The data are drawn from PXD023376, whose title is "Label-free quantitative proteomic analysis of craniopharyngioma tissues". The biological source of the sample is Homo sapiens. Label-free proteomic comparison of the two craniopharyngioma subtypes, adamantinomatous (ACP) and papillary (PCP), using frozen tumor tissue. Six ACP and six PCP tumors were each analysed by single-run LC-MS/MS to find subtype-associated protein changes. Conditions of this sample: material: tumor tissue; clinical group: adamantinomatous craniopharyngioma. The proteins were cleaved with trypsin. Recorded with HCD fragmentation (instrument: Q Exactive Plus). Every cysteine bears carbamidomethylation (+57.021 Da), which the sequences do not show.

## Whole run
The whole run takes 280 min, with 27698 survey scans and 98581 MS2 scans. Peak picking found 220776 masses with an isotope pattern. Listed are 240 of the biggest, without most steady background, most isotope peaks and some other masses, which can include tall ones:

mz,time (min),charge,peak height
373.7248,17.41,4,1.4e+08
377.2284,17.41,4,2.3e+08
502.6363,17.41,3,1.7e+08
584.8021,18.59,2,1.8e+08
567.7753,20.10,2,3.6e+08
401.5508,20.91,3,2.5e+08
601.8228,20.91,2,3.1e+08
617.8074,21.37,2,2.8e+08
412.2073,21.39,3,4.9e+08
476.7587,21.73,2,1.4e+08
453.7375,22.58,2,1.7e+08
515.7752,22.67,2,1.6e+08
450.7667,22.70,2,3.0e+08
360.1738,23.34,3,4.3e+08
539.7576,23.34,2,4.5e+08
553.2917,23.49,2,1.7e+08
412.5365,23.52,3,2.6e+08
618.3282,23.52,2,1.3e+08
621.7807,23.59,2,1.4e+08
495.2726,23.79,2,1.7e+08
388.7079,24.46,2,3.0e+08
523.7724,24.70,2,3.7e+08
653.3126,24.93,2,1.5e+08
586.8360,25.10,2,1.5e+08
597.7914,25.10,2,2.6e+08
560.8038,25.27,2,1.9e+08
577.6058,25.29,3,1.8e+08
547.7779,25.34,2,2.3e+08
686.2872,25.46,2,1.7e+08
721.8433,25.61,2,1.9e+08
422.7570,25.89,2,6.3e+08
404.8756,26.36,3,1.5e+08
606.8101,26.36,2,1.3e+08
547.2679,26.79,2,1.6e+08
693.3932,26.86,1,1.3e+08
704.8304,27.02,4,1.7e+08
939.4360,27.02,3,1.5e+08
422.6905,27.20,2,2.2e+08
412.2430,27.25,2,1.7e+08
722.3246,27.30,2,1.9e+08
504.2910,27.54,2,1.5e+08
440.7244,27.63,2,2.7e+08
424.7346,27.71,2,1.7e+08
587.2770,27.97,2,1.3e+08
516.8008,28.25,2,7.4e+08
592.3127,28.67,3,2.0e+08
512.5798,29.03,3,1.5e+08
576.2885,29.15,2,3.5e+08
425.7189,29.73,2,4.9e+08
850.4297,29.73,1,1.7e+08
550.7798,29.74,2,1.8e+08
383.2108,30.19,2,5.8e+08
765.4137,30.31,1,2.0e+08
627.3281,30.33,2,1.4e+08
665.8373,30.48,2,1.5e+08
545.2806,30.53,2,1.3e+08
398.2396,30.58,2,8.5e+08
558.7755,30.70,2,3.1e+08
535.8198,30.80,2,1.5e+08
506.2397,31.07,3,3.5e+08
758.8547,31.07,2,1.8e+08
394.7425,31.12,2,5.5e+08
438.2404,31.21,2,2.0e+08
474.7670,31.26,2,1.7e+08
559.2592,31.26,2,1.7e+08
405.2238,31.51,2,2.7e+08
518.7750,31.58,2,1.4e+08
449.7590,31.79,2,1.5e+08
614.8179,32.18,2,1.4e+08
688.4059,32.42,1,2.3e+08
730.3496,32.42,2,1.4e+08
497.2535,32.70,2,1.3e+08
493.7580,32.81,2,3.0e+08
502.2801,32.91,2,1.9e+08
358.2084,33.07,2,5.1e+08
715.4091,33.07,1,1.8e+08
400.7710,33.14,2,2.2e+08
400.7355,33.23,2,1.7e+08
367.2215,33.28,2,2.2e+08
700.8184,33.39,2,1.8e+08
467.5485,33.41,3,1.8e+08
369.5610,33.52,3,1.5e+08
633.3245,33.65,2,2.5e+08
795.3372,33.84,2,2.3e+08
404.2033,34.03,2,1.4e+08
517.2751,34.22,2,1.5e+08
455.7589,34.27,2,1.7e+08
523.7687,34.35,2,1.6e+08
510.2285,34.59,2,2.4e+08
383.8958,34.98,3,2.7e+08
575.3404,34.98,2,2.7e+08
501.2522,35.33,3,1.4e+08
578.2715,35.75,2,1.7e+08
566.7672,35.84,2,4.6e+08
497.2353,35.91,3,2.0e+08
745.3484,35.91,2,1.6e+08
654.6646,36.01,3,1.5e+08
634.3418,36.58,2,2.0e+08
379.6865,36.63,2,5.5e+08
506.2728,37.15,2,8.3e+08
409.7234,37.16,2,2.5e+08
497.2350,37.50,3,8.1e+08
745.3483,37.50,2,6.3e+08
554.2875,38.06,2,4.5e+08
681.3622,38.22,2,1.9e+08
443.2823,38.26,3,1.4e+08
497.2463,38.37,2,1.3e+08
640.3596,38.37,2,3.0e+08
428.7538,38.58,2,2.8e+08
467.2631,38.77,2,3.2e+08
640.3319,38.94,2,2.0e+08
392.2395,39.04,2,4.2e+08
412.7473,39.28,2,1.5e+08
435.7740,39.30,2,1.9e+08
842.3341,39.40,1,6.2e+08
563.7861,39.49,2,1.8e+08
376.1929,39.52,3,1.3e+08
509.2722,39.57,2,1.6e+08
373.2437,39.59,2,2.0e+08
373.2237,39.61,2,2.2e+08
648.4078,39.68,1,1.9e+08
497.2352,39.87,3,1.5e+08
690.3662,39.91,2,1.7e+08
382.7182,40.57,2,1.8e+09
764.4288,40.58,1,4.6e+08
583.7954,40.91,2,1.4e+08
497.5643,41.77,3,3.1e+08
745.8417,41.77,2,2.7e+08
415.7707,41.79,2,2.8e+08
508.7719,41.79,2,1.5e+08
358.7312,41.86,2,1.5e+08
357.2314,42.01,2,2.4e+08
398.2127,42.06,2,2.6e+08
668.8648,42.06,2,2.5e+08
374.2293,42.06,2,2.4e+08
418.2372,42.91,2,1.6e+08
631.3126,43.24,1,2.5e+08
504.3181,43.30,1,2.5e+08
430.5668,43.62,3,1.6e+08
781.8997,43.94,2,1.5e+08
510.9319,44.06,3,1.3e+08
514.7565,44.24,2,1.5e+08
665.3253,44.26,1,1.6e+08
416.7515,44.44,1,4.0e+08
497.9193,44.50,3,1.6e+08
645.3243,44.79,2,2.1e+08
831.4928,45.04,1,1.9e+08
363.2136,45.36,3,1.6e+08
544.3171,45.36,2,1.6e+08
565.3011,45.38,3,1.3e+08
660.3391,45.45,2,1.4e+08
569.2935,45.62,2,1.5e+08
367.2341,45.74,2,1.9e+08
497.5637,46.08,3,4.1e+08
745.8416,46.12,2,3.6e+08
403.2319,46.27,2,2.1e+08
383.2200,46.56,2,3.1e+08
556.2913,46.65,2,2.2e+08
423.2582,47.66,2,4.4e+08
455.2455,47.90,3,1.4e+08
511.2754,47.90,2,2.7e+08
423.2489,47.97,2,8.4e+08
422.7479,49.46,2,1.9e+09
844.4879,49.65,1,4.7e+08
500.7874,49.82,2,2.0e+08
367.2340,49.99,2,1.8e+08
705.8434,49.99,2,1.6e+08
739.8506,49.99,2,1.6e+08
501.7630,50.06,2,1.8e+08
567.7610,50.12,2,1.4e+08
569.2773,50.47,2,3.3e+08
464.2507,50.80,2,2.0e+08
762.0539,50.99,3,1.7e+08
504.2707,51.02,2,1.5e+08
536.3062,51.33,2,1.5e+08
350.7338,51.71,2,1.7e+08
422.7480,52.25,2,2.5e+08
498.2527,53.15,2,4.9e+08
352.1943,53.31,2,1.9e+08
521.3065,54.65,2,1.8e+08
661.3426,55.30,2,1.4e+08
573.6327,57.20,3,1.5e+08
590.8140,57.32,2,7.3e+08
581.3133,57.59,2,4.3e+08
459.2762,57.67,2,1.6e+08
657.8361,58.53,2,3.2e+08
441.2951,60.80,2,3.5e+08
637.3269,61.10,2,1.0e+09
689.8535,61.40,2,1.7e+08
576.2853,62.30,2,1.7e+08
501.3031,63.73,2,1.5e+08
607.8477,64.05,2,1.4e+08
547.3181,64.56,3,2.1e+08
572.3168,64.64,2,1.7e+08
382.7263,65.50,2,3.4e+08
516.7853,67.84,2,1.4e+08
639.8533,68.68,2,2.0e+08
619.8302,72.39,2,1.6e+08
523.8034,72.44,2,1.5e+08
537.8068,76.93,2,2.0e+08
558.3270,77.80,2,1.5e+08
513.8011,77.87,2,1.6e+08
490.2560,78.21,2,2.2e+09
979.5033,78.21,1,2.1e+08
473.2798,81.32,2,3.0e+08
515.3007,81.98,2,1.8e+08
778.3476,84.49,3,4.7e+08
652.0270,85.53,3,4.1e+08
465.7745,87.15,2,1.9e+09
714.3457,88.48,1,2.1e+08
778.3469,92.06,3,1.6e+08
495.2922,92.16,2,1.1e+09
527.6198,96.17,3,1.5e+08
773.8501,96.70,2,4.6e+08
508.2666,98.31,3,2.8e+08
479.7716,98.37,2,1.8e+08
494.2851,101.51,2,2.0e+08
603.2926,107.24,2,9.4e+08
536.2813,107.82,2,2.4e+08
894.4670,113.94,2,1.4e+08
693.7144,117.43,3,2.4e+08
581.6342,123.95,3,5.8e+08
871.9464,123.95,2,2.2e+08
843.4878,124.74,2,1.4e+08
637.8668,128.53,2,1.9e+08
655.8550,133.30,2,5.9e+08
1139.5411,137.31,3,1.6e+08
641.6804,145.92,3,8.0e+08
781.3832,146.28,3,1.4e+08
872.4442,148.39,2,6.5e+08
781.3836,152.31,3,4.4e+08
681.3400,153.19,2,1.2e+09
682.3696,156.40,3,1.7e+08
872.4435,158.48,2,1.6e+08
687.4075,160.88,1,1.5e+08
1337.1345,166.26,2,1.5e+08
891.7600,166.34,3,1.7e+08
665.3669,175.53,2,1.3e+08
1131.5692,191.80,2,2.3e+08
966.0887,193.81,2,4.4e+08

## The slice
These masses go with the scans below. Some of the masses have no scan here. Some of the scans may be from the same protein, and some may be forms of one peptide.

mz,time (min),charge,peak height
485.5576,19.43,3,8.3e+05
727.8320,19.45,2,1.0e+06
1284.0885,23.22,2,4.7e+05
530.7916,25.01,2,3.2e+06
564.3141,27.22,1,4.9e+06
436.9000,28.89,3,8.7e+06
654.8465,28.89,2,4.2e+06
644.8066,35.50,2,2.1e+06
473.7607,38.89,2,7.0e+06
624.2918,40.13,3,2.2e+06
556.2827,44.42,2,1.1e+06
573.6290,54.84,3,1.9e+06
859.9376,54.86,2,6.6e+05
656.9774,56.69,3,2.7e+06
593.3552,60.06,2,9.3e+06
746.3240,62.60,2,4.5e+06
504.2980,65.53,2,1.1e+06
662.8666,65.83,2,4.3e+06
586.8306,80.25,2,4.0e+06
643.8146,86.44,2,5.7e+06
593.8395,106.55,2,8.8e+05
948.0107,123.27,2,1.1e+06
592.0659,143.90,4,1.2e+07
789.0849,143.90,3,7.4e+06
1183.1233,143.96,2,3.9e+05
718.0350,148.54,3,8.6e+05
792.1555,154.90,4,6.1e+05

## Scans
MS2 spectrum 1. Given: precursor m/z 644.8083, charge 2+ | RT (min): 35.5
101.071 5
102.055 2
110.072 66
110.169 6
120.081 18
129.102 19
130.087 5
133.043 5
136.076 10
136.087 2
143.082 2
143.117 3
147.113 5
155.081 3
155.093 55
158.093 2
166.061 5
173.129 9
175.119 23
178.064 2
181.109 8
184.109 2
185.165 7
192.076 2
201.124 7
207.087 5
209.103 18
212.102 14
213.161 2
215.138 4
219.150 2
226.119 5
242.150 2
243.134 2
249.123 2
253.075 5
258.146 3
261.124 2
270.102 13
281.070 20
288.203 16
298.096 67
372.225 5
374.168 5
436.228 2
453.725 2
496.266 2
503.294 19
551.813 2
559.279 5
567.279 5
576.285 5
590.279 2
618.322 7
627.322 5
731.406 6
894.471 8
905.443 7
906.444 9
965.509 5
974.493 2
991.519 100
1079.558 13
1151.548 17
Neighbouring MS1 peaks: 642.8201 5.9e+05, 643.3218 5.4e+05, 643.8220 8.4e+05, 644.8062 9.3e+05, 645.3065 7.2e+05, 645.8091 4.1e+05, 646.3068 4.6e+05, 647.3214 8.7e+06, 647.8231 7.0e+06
Annotated peaks:
  175.12 y1
  503.29 y4
  618.32 y5
  731.41 y6
  894.47 y7
  991.52 y8
  496.27 y8^2
  1151.55 y9
  576.29 y9^2
  298.10 b2
  158.09 y1-NH3
  974.49 y8-NH3
  567.28 y9-H2O^2
  270.10 a2
  215.14 TI internal
  261.12 PY internal
  590.28 PYLDT internal
  110.07 imm(H)
  133.04 imm(C(cam))
  136.08 imm(Y)
Peptide call: HCPYLDTINR
Est. probability: 98%
Next best: n/a

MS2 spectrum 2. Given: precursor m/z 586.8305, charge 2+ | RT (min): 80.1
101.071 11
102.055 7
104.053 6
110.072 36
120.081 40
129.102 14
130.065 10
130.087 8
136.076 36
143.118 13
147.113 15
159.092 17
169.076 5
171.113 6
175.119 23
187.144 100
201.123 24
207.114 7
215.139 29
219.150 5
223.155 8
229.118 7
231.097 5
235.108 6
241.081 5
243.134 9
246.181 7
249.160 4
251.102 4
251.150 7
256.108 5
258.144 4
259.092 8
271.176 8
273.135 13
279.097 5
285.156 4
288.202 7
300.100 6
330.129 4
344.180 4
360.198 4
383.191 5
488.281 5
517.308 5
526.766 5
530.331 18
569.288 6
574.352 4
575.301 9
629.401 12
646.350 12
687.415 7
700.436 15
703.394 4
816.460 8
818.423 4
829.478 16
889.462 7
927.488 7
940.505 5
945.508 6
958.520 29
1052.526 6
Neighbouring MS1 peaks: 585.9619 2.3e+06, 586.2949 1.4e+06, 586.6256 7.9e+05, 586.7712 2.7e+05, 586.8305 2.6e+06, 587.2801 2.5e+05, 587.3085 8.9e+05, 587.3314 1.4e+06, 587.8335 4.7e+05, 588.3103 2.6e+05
Annotated peaks:
  147.11 y1
  246.18 y2
  530.33 y5
  629.40 y6
  700.44 y7
  829.48 y8
  958.52 y9
  215.14 b2
  344.18 b3
  129.10 y1-H2O
  130.09 y1-NH3
  940.51 y9-H2O
  187.14 a2
  285.16 GNI internal
  330.13 EEA internal
  102.06 imm(E)
Peptide call: TLEEAVGNIVK
Est. probability: 99%
Next best: n/a

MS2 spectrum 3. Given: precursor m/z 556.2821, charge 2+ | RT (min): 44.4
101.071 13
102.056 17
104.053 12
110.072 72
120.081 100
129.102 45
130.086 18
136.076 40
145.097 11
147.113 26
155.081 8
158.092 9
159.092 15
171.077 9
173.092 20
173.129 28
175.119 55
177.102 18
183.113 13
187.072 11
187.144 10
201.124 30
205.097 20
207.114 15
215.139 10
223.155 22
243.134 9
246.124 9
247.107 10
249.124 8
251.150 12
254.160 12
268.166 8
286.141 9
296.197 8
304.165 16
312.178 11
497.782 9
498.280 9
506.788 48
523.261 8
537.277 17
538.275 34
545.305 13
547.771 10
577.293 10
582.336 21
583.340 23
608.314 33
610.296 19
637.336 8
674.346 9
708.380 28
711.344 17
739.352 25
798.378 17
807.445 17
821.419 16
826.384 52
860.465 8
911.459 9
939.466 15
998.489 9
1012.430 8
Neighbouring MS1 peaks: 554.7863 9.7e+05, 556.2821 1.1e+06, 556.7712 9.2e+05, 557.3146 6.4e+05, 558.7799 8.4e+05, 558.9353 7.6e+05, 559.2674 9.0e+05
Annotated peaks:
  175.12 y1
  537.28 y5
  608.31 y6
  739.35 y7
  826.38 y8
  939.47 y9
  173.09 b2
  158.09 y1-NH3
  155.08 b2-H2O
  268.17 b3-H2O
  145.10 a2
  547.77 prec-NH3^2
  104.05 imm(M)
  136.08 imm(Y)
Peptide call: ATLSMAYAGAR
Est. probability: 99%
Next best: n/a

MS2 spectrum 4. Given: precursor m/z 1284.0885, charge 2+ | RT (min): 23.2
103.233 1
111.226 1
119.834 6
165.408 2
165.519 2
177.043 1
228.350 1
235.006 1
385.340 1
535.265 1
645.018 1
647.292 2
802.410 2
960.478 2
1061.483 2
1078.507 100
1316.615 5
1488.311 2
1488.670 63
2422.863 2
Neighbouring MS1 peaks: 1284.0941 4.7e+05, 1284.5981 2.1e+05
Annotated peaks: none
Peptide call: no peptide assigned

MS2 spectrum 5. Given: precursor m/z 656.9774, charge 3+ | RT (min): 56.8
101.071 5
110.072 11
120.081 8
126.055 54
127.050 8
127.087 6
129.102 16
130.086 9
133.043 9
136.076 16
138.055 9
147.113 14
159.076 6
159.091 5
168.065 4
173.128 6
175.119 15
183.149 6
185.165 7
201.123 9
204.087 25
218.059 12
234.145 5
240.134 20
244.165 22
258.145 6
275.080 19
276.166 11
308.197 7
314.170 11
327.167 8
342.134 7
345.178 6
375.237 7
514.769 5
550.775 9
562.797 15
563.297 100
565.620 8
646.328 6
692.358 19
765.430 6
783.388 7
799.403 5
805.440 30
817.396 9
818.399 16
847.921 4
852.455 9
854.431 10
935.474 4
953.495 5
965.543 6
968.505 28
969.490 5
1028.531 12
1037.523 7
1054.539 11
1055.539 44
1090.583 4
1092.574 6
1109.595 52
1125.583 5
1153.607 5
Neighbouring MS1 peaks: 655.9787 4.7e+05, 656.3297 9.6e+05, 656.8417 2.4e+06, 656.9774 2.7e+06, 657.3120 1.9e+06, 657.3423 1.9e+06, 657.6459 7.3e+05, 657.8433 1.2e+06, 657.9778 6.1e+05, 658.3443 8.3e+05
Annotated peaks:
  147.11 y1
  646.33 y5
  783.39 y6
  854.43 y7
  953.50 y8
  1054.54 y9
  1153.61 y10
  799.40 y15^2
  847.92 y16^2
  565.62 y16^3
  218.06 b2
  275.08 b3
  129.10 y1-H2O
  130.09 y1-NH3
  258.15 y2-NH3
  1037.52 y9-NH3
  133.04 a1
  101.07 imm(Q)
  110.07 imm(H)
  159.09 imm(W)
Peptide call: CGGPGCGGLVTVAHNAWQK
Est. probability: 99%
Next best: n/a

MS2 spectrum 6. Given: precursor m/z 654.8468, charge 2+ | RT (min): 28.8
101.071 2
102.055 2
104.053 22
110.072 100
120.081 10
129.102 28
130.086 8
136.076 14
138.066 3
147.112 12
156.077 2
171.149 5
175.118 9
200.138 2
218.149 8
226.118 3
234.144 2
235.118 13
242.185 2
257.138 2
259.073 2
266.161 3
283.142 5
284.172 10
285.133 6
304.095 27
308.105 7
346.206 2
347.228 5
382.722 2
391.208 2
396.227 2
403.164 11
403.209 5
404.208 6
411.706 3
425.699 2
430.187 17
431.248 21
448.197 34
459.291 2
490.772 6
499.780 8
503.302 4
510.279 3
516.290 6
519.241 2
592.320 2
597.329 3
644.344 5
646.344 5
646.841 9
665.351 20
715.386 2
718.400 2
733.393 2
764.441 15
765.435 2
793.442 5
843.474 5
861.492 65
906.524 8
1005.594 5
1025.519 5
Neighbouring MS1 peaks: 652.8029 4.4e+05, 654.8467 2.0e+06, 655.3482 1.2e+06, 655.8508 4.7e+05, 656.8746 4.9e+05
Annotated peaks:
  147.11 y1
  218.15 y2
  346.21 y3
  459.29 y4
  764.44 y7
  382.72 y7^2
  861.49 y8
  431.25 y8^2
  499.78 y9^2
  448.20 b3
  425.70 b7^2
  129.10 y1-H2O
  130.09 y1-NH3
  200.14 y2-H2O
  430.19 b3-H2O
  283.14 a2
  235.12 HP internal
  257.14 FH-CO internal
  285.13 FH internal
  403.21 HPPA internal
  516.29 PPAHL internal
  101.07 imm(Q)
  110.07 imm(H)
  120.08 imm(F)
  136.08 imm(Y)
Peptide call: YFHPPAHLQAK
Est. probability: 99%
Next best: n/a

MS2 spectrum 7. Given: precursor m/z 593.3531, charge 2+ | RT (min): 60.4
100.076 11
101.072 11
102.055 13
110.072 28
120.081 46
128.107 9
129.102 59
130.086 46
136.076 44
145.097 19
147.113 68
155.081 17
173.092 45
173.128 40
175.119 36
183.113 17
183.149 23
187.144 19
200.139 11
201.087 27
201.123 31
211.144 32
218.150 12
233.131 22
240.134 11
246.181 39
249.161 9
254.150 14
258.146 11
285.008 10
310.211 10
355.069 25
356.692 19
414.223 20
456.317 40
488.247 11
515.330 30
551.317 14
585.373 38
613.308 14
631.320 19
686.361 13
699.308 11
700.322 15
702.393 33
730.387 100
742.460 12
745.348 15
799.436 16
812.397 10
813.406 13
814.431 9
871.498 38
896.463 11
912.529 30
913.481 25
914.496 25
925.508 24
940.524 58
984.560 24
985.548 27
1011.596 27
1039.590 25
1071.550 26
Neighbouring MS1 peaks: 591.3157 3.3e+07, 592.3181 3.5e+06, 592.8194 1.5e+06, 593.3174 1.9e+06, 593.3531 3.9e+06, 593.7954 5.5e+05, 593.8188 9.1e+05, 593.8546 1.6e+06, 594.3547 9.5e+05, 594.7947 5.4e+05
Annotated peaks:
  147.11 y1
  246.18 y2
  456.32 y4
  631.32 b5
  730.39 b6
  414.22 b7^2
  940.52 b8
  1039.59 b9
  129.10 y1-H2O
  130.09 y1-NH3
  613.31 b5-H2O
  356.69 b6-H2O^2
  702.39 a6
  912.53 a8
  1011.60 a9
  310.21 VPL internal
  102.06 imm(E)
  120.08 imm(F)
Peptide call: REFPTVPLVK
Est. probability: 80%
Next best: n/a

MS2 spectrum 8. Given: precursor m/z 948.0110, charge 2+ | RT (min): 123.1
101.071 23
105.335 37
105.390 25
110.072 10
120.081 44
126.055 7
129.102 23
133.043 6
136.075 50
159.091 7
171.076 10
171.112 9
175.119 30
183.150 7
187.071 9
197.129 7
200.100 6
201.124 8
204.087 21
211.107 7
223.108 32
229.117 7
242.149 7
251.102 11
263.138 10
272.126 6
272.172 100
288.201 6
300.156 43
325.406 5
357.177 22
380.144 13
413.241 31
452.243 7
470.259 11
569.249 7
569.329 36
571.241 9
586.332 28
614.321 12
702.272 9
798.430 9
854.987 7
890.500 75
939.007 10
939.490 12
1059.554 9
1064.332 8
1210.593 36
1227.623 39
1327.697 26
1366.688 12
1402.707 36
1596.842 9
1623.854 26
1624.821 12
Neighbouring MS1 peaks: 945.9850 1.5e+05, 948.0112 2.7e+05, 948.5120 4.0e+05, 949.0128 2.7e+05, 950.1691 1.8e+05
Annotated peaks:
  175.12 y1
  272.17 y2
  1227.62 y11
  614.32 y11^2
  798.43 y15^2
  854.99 y16^2
  890.50 y17^2
  187.07 b2
  300.16 b3
  413.24 b4
  569.33 b6
  1623.85 b16
  1210.59 y11-NH3
  1366.69 y13-NH3
  939.01 prec-H2O^2
  939.49 prec-NH3^2
  197.13 VP internal
  120.08 imm(F)
Peptide call: DALLVGVPAGSNPFREPR
Est. probability: 99%
Next best: n/a

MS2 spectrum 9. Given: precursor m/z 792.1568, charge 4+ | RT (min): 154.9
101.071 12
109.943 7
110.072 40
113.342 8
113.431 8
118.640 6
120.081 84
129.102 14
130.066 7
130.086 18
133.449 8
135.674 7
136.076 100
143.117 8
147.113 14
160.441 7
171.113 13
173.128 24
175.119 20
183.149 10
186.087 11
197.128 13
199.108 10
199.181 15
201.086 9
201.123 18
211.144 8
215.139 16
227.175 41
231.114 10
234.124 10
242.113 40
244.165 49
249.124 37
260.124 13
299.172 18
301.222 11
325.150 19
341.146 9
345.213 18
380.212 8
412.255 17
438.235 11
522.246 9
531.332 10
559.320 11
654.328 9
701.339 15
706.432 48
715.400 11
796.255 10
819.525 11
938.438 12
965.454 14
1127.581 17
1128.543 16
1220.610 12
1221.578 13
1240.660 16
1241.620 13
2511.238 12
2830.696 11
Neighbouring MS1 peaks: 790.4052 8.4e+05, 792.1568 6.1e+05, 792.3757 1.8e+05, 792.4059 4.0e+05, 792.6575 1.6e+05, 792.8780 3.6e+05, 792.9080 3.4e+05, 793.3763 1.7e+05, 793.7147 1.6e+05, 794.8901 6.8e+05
Annotated peaks: none
Peptide call: unassigned

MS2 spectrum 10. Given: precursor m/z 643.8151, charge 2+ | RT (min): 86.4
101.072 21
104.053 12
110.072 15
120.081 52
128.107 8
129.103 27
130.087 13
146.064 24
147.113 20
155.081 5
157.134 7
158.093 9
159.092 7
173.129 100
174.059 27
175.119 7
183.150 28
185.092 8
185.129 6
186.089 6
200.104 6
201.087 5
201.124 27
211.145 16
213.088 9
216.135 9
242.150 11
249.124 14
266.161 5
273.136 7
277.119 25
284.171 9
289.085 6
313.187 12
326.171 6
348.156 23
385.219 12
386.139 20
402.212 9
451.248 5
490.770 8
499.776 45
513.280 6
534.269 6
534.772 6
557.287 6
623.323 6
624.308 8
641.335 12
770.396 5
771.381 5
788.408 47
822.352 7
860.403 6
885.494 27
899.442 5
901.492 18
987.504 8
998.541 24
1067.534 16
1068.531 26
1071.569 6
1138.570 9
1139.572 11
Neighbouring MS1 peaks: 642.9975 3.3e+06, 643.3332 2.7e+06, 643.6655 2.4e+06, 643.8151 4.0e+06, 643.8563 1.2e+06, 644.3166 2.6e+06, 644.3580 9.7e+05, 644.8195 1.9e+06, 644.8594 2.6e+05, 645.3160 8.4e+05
Annotated peaks:
  147.11 y1
  284.17 y2
  385.22 y3
  513.28 y4
  641.34 y5
  788.41 y6
  901.49 y7
  451.25 y7^2
  998.54 y8
  499.78 y8^2
  557.29 y9^2
  174.06 b1
  289.09 b2
  386.14 b3
  129.10 y1-H2O
  130.09 y1-NH3
  266.16 y2-H2O
  623.32 y5-H2O
  624.31 y5-NH3
  770.40 y6-H2O
  771.38 y6-NH3
  490.77 y8-H2O^2
  146.06 a1
  183.15 PL-CO internal
  185.09 DP-CO internal
  211.15 PL internal
  213.09 DP internal
  326.17 DPL internal
  101.07 imm(Q)
  104.05 imm(M)
  110.07 imm(H)
  120.08 imm(F)
Peptide call: (+42.01)-MDPLFQQTHK
Est. probability: 99%
Next best: n/a

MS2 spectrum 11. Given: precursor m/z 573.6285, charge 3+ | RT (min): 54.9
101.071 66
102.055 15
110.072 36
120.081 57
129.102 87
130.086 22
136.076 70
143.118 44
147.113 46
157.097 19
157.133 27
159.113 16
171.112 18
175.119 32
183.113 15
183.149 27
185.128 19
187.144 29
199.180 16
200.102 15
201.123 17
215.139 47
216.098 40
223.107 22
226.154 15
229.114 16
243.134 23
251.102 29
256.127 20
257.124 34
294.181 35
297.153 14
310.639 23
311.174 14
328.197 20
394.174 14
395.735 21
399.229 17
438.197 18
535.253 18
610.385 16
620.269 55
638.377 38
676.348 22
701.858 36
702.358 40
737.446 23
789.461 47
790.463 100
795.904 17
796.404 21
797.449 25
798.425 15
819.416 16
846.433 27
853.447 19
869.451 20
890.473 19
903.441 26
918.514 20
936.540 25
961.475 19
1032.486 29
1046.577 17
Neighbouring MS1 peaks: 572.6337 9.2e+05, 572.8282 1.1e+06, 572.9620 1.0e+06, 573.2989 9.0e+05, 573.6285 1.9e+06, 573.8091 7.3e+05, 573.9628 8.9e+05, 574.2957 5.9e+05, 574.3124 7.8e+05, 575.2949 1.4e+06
Annotated peaks:
  147.11 y1
  394.17 y3
  620.27 y5
  310.64 y5^2
  638.38 b5
  737.45 b6
  936.54 b8
  129.10 y1-H2O
  130.09 y1-NH3
  120.08 b2-NH3^2
  790.46 b7-H2O
  395.74 b7-H2O^2
  610.39 a5
  101.07 imm(Q)
  102.06 imm(E)
  136.08 imm(Y)
Peptide call: VRPWVVAQYPESCK
Est. probability: 90%
Next best: n/a

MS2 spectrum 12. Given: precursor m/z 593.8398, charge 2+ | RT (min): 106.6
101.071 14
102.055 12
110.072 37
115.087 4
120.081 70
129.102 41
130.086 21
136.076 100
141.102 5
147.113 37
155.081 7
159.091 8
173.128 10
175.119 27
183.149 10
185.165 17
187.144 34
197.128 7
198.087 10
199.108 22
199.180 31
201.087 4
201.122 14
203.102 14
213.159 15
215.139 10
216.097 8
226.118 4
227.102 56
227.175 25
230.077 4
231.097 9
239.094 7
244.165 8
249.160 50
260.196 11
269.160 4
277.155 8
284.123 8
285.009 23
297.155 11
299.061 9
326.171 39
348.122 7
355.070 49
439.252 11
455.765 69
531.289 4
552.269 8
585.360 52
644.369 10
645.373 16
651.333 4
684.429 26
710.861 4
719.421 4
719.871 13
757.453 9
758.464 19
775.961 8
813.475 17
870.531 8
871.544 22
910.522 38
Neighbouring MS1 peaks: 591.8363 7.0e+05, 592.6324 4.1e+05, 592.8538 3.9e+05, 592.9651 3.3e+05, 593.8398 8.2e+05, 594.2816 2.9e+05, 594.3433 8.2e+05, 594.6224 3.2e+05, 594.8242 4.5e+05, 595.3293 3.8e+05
Annotated peaks:
  147.11 y1
  260.20 y2
  585.36 y5
  684.43 y6
  813.48 y7
  910.52 y8
  455.77 y8^2
  277.16 b2
  129.10 y1-H2O
  130.09 y1-NH3
  249.16 a2
  326.17 PEV internal
  439.25 PEVL internal
  552.27 PEVPE internal
  651.33 PEVPEV internal
  102.06 imm(E)
  136.08 imm(Y)
Peptide call: LYPEVPEVLK
Est. probability: 99%
Next best: n/a

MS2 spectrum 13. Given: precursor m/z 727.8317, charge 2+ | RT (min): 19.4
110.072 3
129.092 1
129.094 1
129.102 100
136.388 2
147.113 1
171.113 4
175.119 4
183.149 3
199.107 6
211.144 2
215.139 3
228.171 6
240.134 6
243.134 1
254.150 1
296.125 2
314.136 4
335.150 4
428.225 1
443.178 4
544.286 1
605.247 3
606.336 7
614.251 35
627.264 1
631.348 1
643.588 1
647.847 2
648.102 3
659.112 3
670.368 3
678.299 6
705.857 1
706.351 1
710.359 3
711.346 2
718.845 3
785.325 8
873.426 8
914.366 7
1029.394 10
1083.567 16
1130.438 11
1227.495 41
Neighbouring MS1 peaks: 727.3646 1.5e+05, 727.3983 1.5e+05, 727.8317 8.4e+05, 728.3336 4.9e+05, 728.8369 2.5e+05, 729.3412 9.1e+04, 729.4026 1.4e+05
Annotated peaks:
  175.12 y1
  335.15 y2
  785.33 y6
  914.37 y7
  1029.39 y8
  1130.44 y9
  1227.50 y10
  614.25 y10^2
  678.30 y11^2
  228.17 b2
  605.25 y10-H2O^2
  211.14 b2-NH3
  171.11 PT-CO internal
  199.11 PT internal
  296.13 PTD-H2O internal
  314.14 PTD internal
  443.18 PTDE internal
Peptide call: VKPTDEGTYECR
Est. probability: 99%
Next best: n/a

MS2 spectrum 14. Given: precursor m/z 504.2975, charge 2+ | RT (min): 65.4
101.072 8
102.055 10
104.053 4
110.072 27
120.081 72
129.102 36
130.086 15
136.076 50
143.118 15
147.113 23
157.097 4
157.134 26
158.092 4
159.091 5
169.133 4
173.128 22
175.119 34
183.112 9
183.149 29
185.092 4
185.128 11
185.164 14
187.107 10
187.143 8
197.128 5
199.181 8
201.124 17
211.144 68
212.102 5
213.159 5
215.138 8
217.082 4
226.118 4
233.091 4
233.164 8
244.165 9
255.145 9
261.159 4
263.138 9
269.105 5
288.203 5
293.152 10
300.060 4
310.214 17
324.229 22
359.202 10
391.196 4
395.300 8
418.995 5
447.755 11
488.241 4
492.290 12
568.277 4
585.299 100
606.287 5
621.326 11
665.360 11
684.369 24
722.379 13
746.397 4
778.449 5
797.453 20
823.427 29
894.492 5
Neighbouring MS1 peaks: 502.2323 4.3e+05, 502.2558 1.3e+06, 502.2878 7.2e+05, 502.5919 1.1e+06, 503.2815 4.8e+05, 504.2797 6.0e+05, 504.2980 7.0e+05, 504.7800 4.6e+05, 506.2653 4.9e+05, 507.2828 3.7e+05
Annotated peaks:
  175.12 y1
  359.20 y3
  488.24 y4
  585.30 y5
  293.15 y5^2
  684.37 y6
  797.45 y7
  894.49 y8
  447.76 y8^2
  211.14 b2
  324.23 b3
  158.09 y1-NH3
  255.15 y2-NH3
  568.28 y5-NH3
  183.15 a2
  310.21 PLV internal
  102.06 imm(E)
Peptide call: LPLVPESPR
Est. probability: 99%
Next best: n/a

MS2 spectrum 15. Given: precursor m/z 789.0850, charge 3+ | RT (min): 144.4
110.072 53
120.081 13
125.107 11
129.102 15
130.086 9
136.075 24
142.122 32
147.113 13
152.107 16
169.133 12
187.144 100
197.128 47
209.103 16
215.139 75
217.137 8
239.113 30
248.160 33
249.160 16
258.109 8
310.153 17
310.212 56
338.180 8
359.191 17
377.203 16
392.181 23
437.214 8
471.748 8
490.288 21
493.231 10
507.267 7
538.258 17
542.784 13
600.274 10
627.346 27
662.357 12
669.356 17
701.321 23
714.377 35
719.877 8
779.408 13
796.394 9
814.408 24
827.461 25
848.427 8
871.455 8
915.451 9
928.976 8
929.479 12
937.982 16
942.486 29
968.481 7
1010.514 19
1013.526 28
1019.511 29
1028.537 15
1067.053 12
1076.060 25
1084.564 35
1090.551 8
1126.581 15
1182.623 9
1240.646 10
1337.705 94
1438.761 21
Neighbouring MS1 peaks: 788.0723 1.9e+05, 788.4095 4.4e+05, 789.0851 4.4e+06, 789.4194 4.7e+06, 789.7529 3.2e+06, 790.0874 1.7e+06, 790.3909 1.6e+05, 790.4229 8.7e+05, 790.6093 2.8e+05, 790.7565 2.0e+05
Annotated peaks:
  147.11 y1
  248.16 y2
  377.20 y3
  490.29 y4
  627.35 y5
  714.38 y6
  827.46 y7
  942.49 y8
  471.75 y8^2
  1013.53 y9
  507.27 y9^2
  1084.56 y10
  542.78 y10^2
  1240.65 y12
  1337.71 y13
  669.36 y13^2
  1438.76 y14
  719.88 y14^2
  937.98 y18^2
  1019.51 y19^2
  1076.06 y20^2
  1126.58 y21^2
  215.14 b2
  1028.54 b9
  1182.62 b11
  129.10 y1-H2O
  130.09 y1-NH3
  359.19 y3-H2O
  779.41 y15-H2O^2
  928.98 y18-H2O^2
  1067.05 y20-H2O^2
  197.13 b2-H2O
  310.21 b3-H2O
  929.48 b18-H2O^2
  187.14 a2
  209.10 AH internal
  239.11 HT internal
  258.11 AAD internal
  310.15 AHT internal
  338.18 LSH internal
  392.18 LYD internal
  437.21 DIAH internal
  493.23 TLYD internal
  110.07 imm(H)
  136.08 imm(Y)
Peptide call: LTLYDIAHTPGVAADLSHIETK
Est. probability: 99%
Next best: n/a

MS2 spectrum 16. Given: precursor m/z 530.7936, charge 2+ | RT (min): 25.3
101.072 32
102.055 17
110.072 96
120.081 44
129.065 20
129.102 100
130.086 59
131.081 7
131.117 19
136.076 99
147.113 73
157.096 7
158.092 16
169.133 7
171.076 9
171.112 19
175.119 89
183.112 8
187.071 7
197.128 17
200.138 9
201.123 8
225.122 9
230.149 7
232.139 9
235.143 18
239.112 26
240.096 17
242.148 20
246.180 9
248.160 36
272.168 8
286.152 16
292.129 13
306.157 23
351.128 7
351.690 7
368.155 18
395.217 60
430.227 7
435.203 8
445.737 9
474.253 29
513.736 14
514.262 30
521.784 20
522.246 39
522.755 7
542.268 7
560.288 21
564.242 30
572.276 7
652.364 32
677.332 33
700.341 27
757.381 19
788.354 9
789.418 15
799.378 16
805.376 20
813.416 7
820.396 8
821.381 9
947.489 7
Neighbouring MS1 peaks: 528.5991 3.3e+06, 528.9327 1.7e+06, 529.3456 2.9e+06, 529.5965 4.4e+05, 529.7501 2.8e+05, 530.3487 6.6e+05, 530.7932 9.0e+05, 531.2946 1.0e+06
Annotated peaks:
  147.11 y1
  248.16 y2
  652.36 y5
  789.42 y6
  395.22 y6^2
  445.74 y7^2
  947.49 y8
  474.25 y8^2
  171.11 b2
  572.28 b5
  700.34 b6
  813.42 b7
  129.10 y1-H2O
  130.09 y1-NH3
  230.15 y2-H2O
  521.78 prec-H2O^2
  239.11 TH internal
  242.15 QI internal
  292.13 YQ internal
  542.27 HYQI internal
  101.07 imm(Q)
  110.07 imm(H)
  136.08 imm(Y)
Peptide call: LGTHYQITK
Est. probability: 99%
Next best: n/a

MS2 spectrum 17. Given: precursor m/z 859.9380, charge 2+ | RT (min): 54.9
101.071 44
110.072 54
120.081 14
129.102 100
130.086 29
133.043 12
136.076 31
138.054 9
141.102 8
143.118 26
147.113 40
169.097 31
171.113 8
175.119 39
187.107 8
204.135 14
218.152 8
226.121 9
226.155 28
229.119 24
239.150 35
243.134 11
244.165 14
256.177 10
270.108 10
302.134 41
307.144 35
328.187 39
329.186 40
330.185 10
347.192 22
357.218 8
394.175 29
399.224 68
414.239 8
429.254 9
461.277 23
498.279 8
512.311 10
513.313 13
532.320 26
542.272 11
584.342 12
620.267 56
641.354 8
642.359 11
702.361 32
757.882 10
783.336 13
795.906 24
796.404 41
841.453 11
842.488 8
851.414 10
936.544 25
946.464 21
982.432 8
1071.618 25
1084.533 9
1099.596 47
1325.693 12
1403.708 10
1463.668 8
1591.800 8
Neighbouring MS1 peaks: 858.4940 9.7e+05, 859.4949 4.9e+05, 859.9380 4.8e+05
Same neutral mass as scan 11, in a different charge state and at about the same time. The peaks in common include scan 11's b8, y1, y3 and y5.
Annotated peaks:
  147.11 y1
  307.14 y2
  394.18 y3
  620.27 y5
  783.34 y6
  982.43 y8
  256.18 b2
  936.54 b8
  1099.60 b9
  1325.69 b11
  129.10 y1-H2O
  130.09 y1-NH3
  239.15 b2-NH3
  851.41 prec-NH3^2
  101.07 imm(Q)
  133.04 imm(C(cam))
  136.08 imm(Y)
Peptide call: VRPWVVAQYPESCK
Est. probability: 99%
Next best: n/a

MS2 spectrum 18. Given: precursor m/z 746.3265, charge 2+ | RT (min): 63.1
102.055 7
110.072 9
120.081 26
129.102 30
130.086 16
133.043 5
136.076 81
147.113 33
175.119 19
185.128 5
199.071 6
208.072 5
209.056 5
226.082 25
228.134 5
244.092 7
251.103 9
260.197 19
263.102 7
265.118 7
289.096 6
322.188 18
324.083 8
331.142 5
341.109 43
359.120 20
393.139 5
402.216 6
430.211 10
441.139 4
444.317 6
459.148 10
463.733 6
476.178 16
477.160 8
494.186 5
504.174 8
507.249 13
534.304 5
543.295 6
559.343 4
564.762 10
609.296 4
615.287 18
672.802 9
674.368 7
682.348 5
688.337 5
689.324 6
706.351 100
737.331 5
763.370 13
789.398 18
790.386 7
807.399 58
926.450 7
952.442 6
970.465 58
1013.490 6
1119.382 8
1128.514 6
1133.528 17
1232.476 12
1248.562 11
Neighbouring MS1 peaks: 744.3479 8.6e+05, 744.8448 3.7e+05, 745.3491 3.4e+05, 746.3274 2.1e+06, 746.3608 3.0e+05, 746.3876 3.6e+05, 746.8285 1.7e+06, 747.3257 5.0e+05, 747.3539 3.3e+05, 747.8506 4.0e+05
Annotated peaks:
  175.12 y1
  322.19 y2
  609.30 y5
  706.35 y6
  807.40 y7
  970.47 y8
  1133.53 y9
  1248.56 y10
  244.09 b2
  359.12 b3
  688.34 y6-H2O
  689.32 y6-NH3
  672.80 y11-H2O^2
  226.08 b2-H2O
  341.11 b3-H2O
  504.17 b4-H2O
  102.06 a1
  265.12 YT internal
  393.14 NDY internal
  120.08 imm(F)
  136.08 imm(Y)
Peptide call: ENDYYTPTGEFR
Est. probability: 99%
Next best: n/a

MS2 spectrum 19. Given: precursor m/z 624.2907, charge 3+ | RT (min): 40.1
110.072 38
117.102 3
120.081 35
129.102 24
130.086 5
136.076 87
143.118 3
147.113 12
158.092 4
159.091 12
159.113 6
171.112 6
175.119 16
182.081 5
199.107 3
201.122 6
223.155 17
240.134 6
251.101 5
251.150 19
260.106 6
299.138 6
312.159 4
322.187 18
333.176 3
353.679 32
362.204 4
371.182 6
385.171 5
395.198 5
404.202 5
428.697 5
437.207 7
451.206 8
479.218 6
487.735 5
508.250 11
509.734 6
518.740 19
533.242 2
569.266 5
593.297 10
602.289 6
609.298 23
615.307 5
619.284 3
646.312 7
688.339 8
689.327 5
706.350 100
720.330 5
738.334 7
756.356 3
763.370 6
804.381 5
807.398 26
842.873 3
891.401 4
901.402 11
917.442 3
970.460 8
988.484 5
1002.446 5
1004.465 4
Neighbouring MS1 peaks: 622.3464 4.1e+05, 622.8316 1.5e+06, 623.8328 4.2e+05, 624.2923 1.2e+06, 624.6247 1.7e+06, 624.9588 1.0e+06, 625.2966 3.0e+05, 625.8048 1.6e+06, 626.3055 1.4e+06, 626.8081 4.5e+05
Against scan 18, this peptide measures about 379.21 Da heavier. Shared peaks include scan 18's y1, y2, y5, y6, y7 and y8. Moved by the same mass: that scan's b3 to 738.33 (b6 here).
Annotated peaks:
  175.12 y1
  322.19 y2
  508.25 y4
  609.30 y5
  706.35 y6
  353.68 y6^2
  807.40 y7
  404.20 y7^2
  970.46 y8
  251.15 b2
  312.16 b5^2
  738.33 b6
  901.40 b7
  451.21 b7^2
  158.09 y1-NH3
  688.34 y6-H2O
  689.33 y6-NH3
  395.20 y7-H2O^2
  720.33 b6-H2O
  223.16 a2
  171.11 TP-CO internal
  199.11 TP internal
  385.17 PTGE internal
  110.07 imm(H)
  120.08 imm(F)
  136.08 imm(Y)
Peptide call: HIKEN(+0.98)DYYTPTGEFR
Est. probability: 95%
Next best: n/a

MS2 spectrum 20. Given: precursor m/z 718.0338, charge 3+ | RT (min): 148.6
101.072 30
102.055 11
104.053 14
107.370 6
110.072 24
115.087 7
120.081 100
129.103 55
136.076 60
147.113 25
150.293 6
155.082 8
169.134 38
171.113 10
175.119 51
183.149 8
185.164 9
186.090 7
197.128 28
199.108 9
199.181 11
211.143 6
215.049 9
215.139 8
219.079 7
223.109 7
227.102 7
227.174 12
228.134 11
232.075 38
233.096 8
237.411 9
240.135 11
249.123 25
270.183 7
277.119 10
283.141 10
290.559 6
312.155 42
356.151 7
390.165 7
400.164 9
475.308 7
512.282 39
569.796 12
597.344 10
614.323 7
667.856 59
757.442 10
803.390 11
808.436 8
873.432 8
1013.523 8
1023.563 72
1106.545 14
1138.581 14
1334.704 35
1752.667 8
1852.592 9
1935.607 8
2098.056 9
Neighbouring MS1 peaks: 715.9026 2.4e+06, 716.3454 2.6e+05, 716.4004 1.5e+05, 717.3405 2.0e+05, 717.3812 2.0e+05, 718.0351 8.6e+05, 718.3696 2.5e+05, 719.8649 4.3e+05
Annotated peaks:
  175.12 y1
  597.34 y5
  1023.56 y9
  512.28 y9^2
  1138.58 y10
  569.80 y10^2
  1334.70 y12
  667.86 y12^2
  232.08 b2
  400.16 b4-H2O
  873.43 b17-H2O^2
  270.18 LGV internal
  312.16 PVD internal
  104.05 imm(M)
  110.07 imm(H)
Peptide call: ACVSMLGVPVDPDTLHATLR
Est. probability: 90%
Next best: n/a

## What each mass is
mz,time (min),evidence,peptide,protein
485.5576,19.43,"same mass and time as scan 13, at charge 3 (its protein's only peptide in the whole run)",VKPTDEGTYECR,VSTM2L (rests on one peptide)
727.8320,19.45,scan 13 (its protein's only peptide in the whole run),VKPTDEGTYECR,VSTM2L (rests on one peptide)
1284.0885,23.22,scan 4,unassigned,-
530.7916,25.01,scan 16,LGTHYQITK,POGLUT1
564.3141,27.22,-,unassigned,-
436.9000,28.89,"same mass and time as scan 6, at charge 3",YFHPPAHLQAK,MBNL1 (or a close relative)
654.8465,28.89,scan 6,YFHPPAHLQAK,MBNL1 (or a close relative)
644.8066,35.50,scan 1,HCPYLDTINR,USP39
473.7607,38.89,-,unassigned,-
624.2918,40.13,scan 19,HIKEN(+0.98)DYYTPTGEFR,STT3A
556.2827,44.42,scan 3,ATLSMAYAGAR,MDH2
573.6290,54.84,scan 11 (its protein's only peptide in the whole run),VRPWVVAQYPESCK,ZSCAN18 (rests on one peptide)
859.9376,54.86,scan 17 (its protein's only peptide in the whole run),VRPWVVAQYPESCK,ZSCAN18 (rests on one peptide)
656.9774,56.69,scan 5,CGGPGCGGLVTVAHNAWQK,LAMB1
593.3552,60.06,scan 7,REFPTVPLVK (uncertain),"UGP2, if the peptide is right"
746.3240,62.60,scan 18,ENDYYTPTGEFR,STT3A
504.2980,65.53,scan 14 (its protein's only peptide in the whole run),LPLVPESPR,ZC3HC1 (rests on one peptide)
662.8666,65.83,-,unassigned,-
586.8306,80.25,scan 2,TLEEAVGNIVK,COPG1
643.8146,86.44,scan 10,(+42.01)-MDPLFQQTHK,GOSR2
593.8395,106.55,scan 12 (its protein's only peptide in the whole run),LYPEVPEVLK,MDP1 (rests on one peptide)
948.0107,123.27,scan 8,DALLVGVPAGSNPFREPR,GNG10
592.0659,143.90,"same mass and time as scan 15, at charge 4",LTLYDIAHTPGVAADLSHIETK,MDH2
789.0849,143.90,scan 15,LTLYDIAHTPGVAADLSHIETK,MDH2
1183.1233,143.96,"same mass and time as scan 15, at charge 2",LTLYDIAHTPGVAADLSHIETK,MDH2
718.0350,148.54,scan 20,ACVSMLGVPVDPDTLHATLR,HUWE1
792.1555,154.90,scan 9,unassigned,-

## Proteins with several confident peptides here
- Scans 3 and 15: 2 peptides of Malate dehydrogenase, mitochondrial (MDH2, P40926). These scans cover residues 53-74 and 247-257 of its 338 residues.
- Scans 18 and 19: 2 peptides of Dolichyl-diphosphooligosaccharide--protein glycosyltransferase subunit STT3A (STT3A, P46977). These scans cover residues 611-625 of its 705 residues.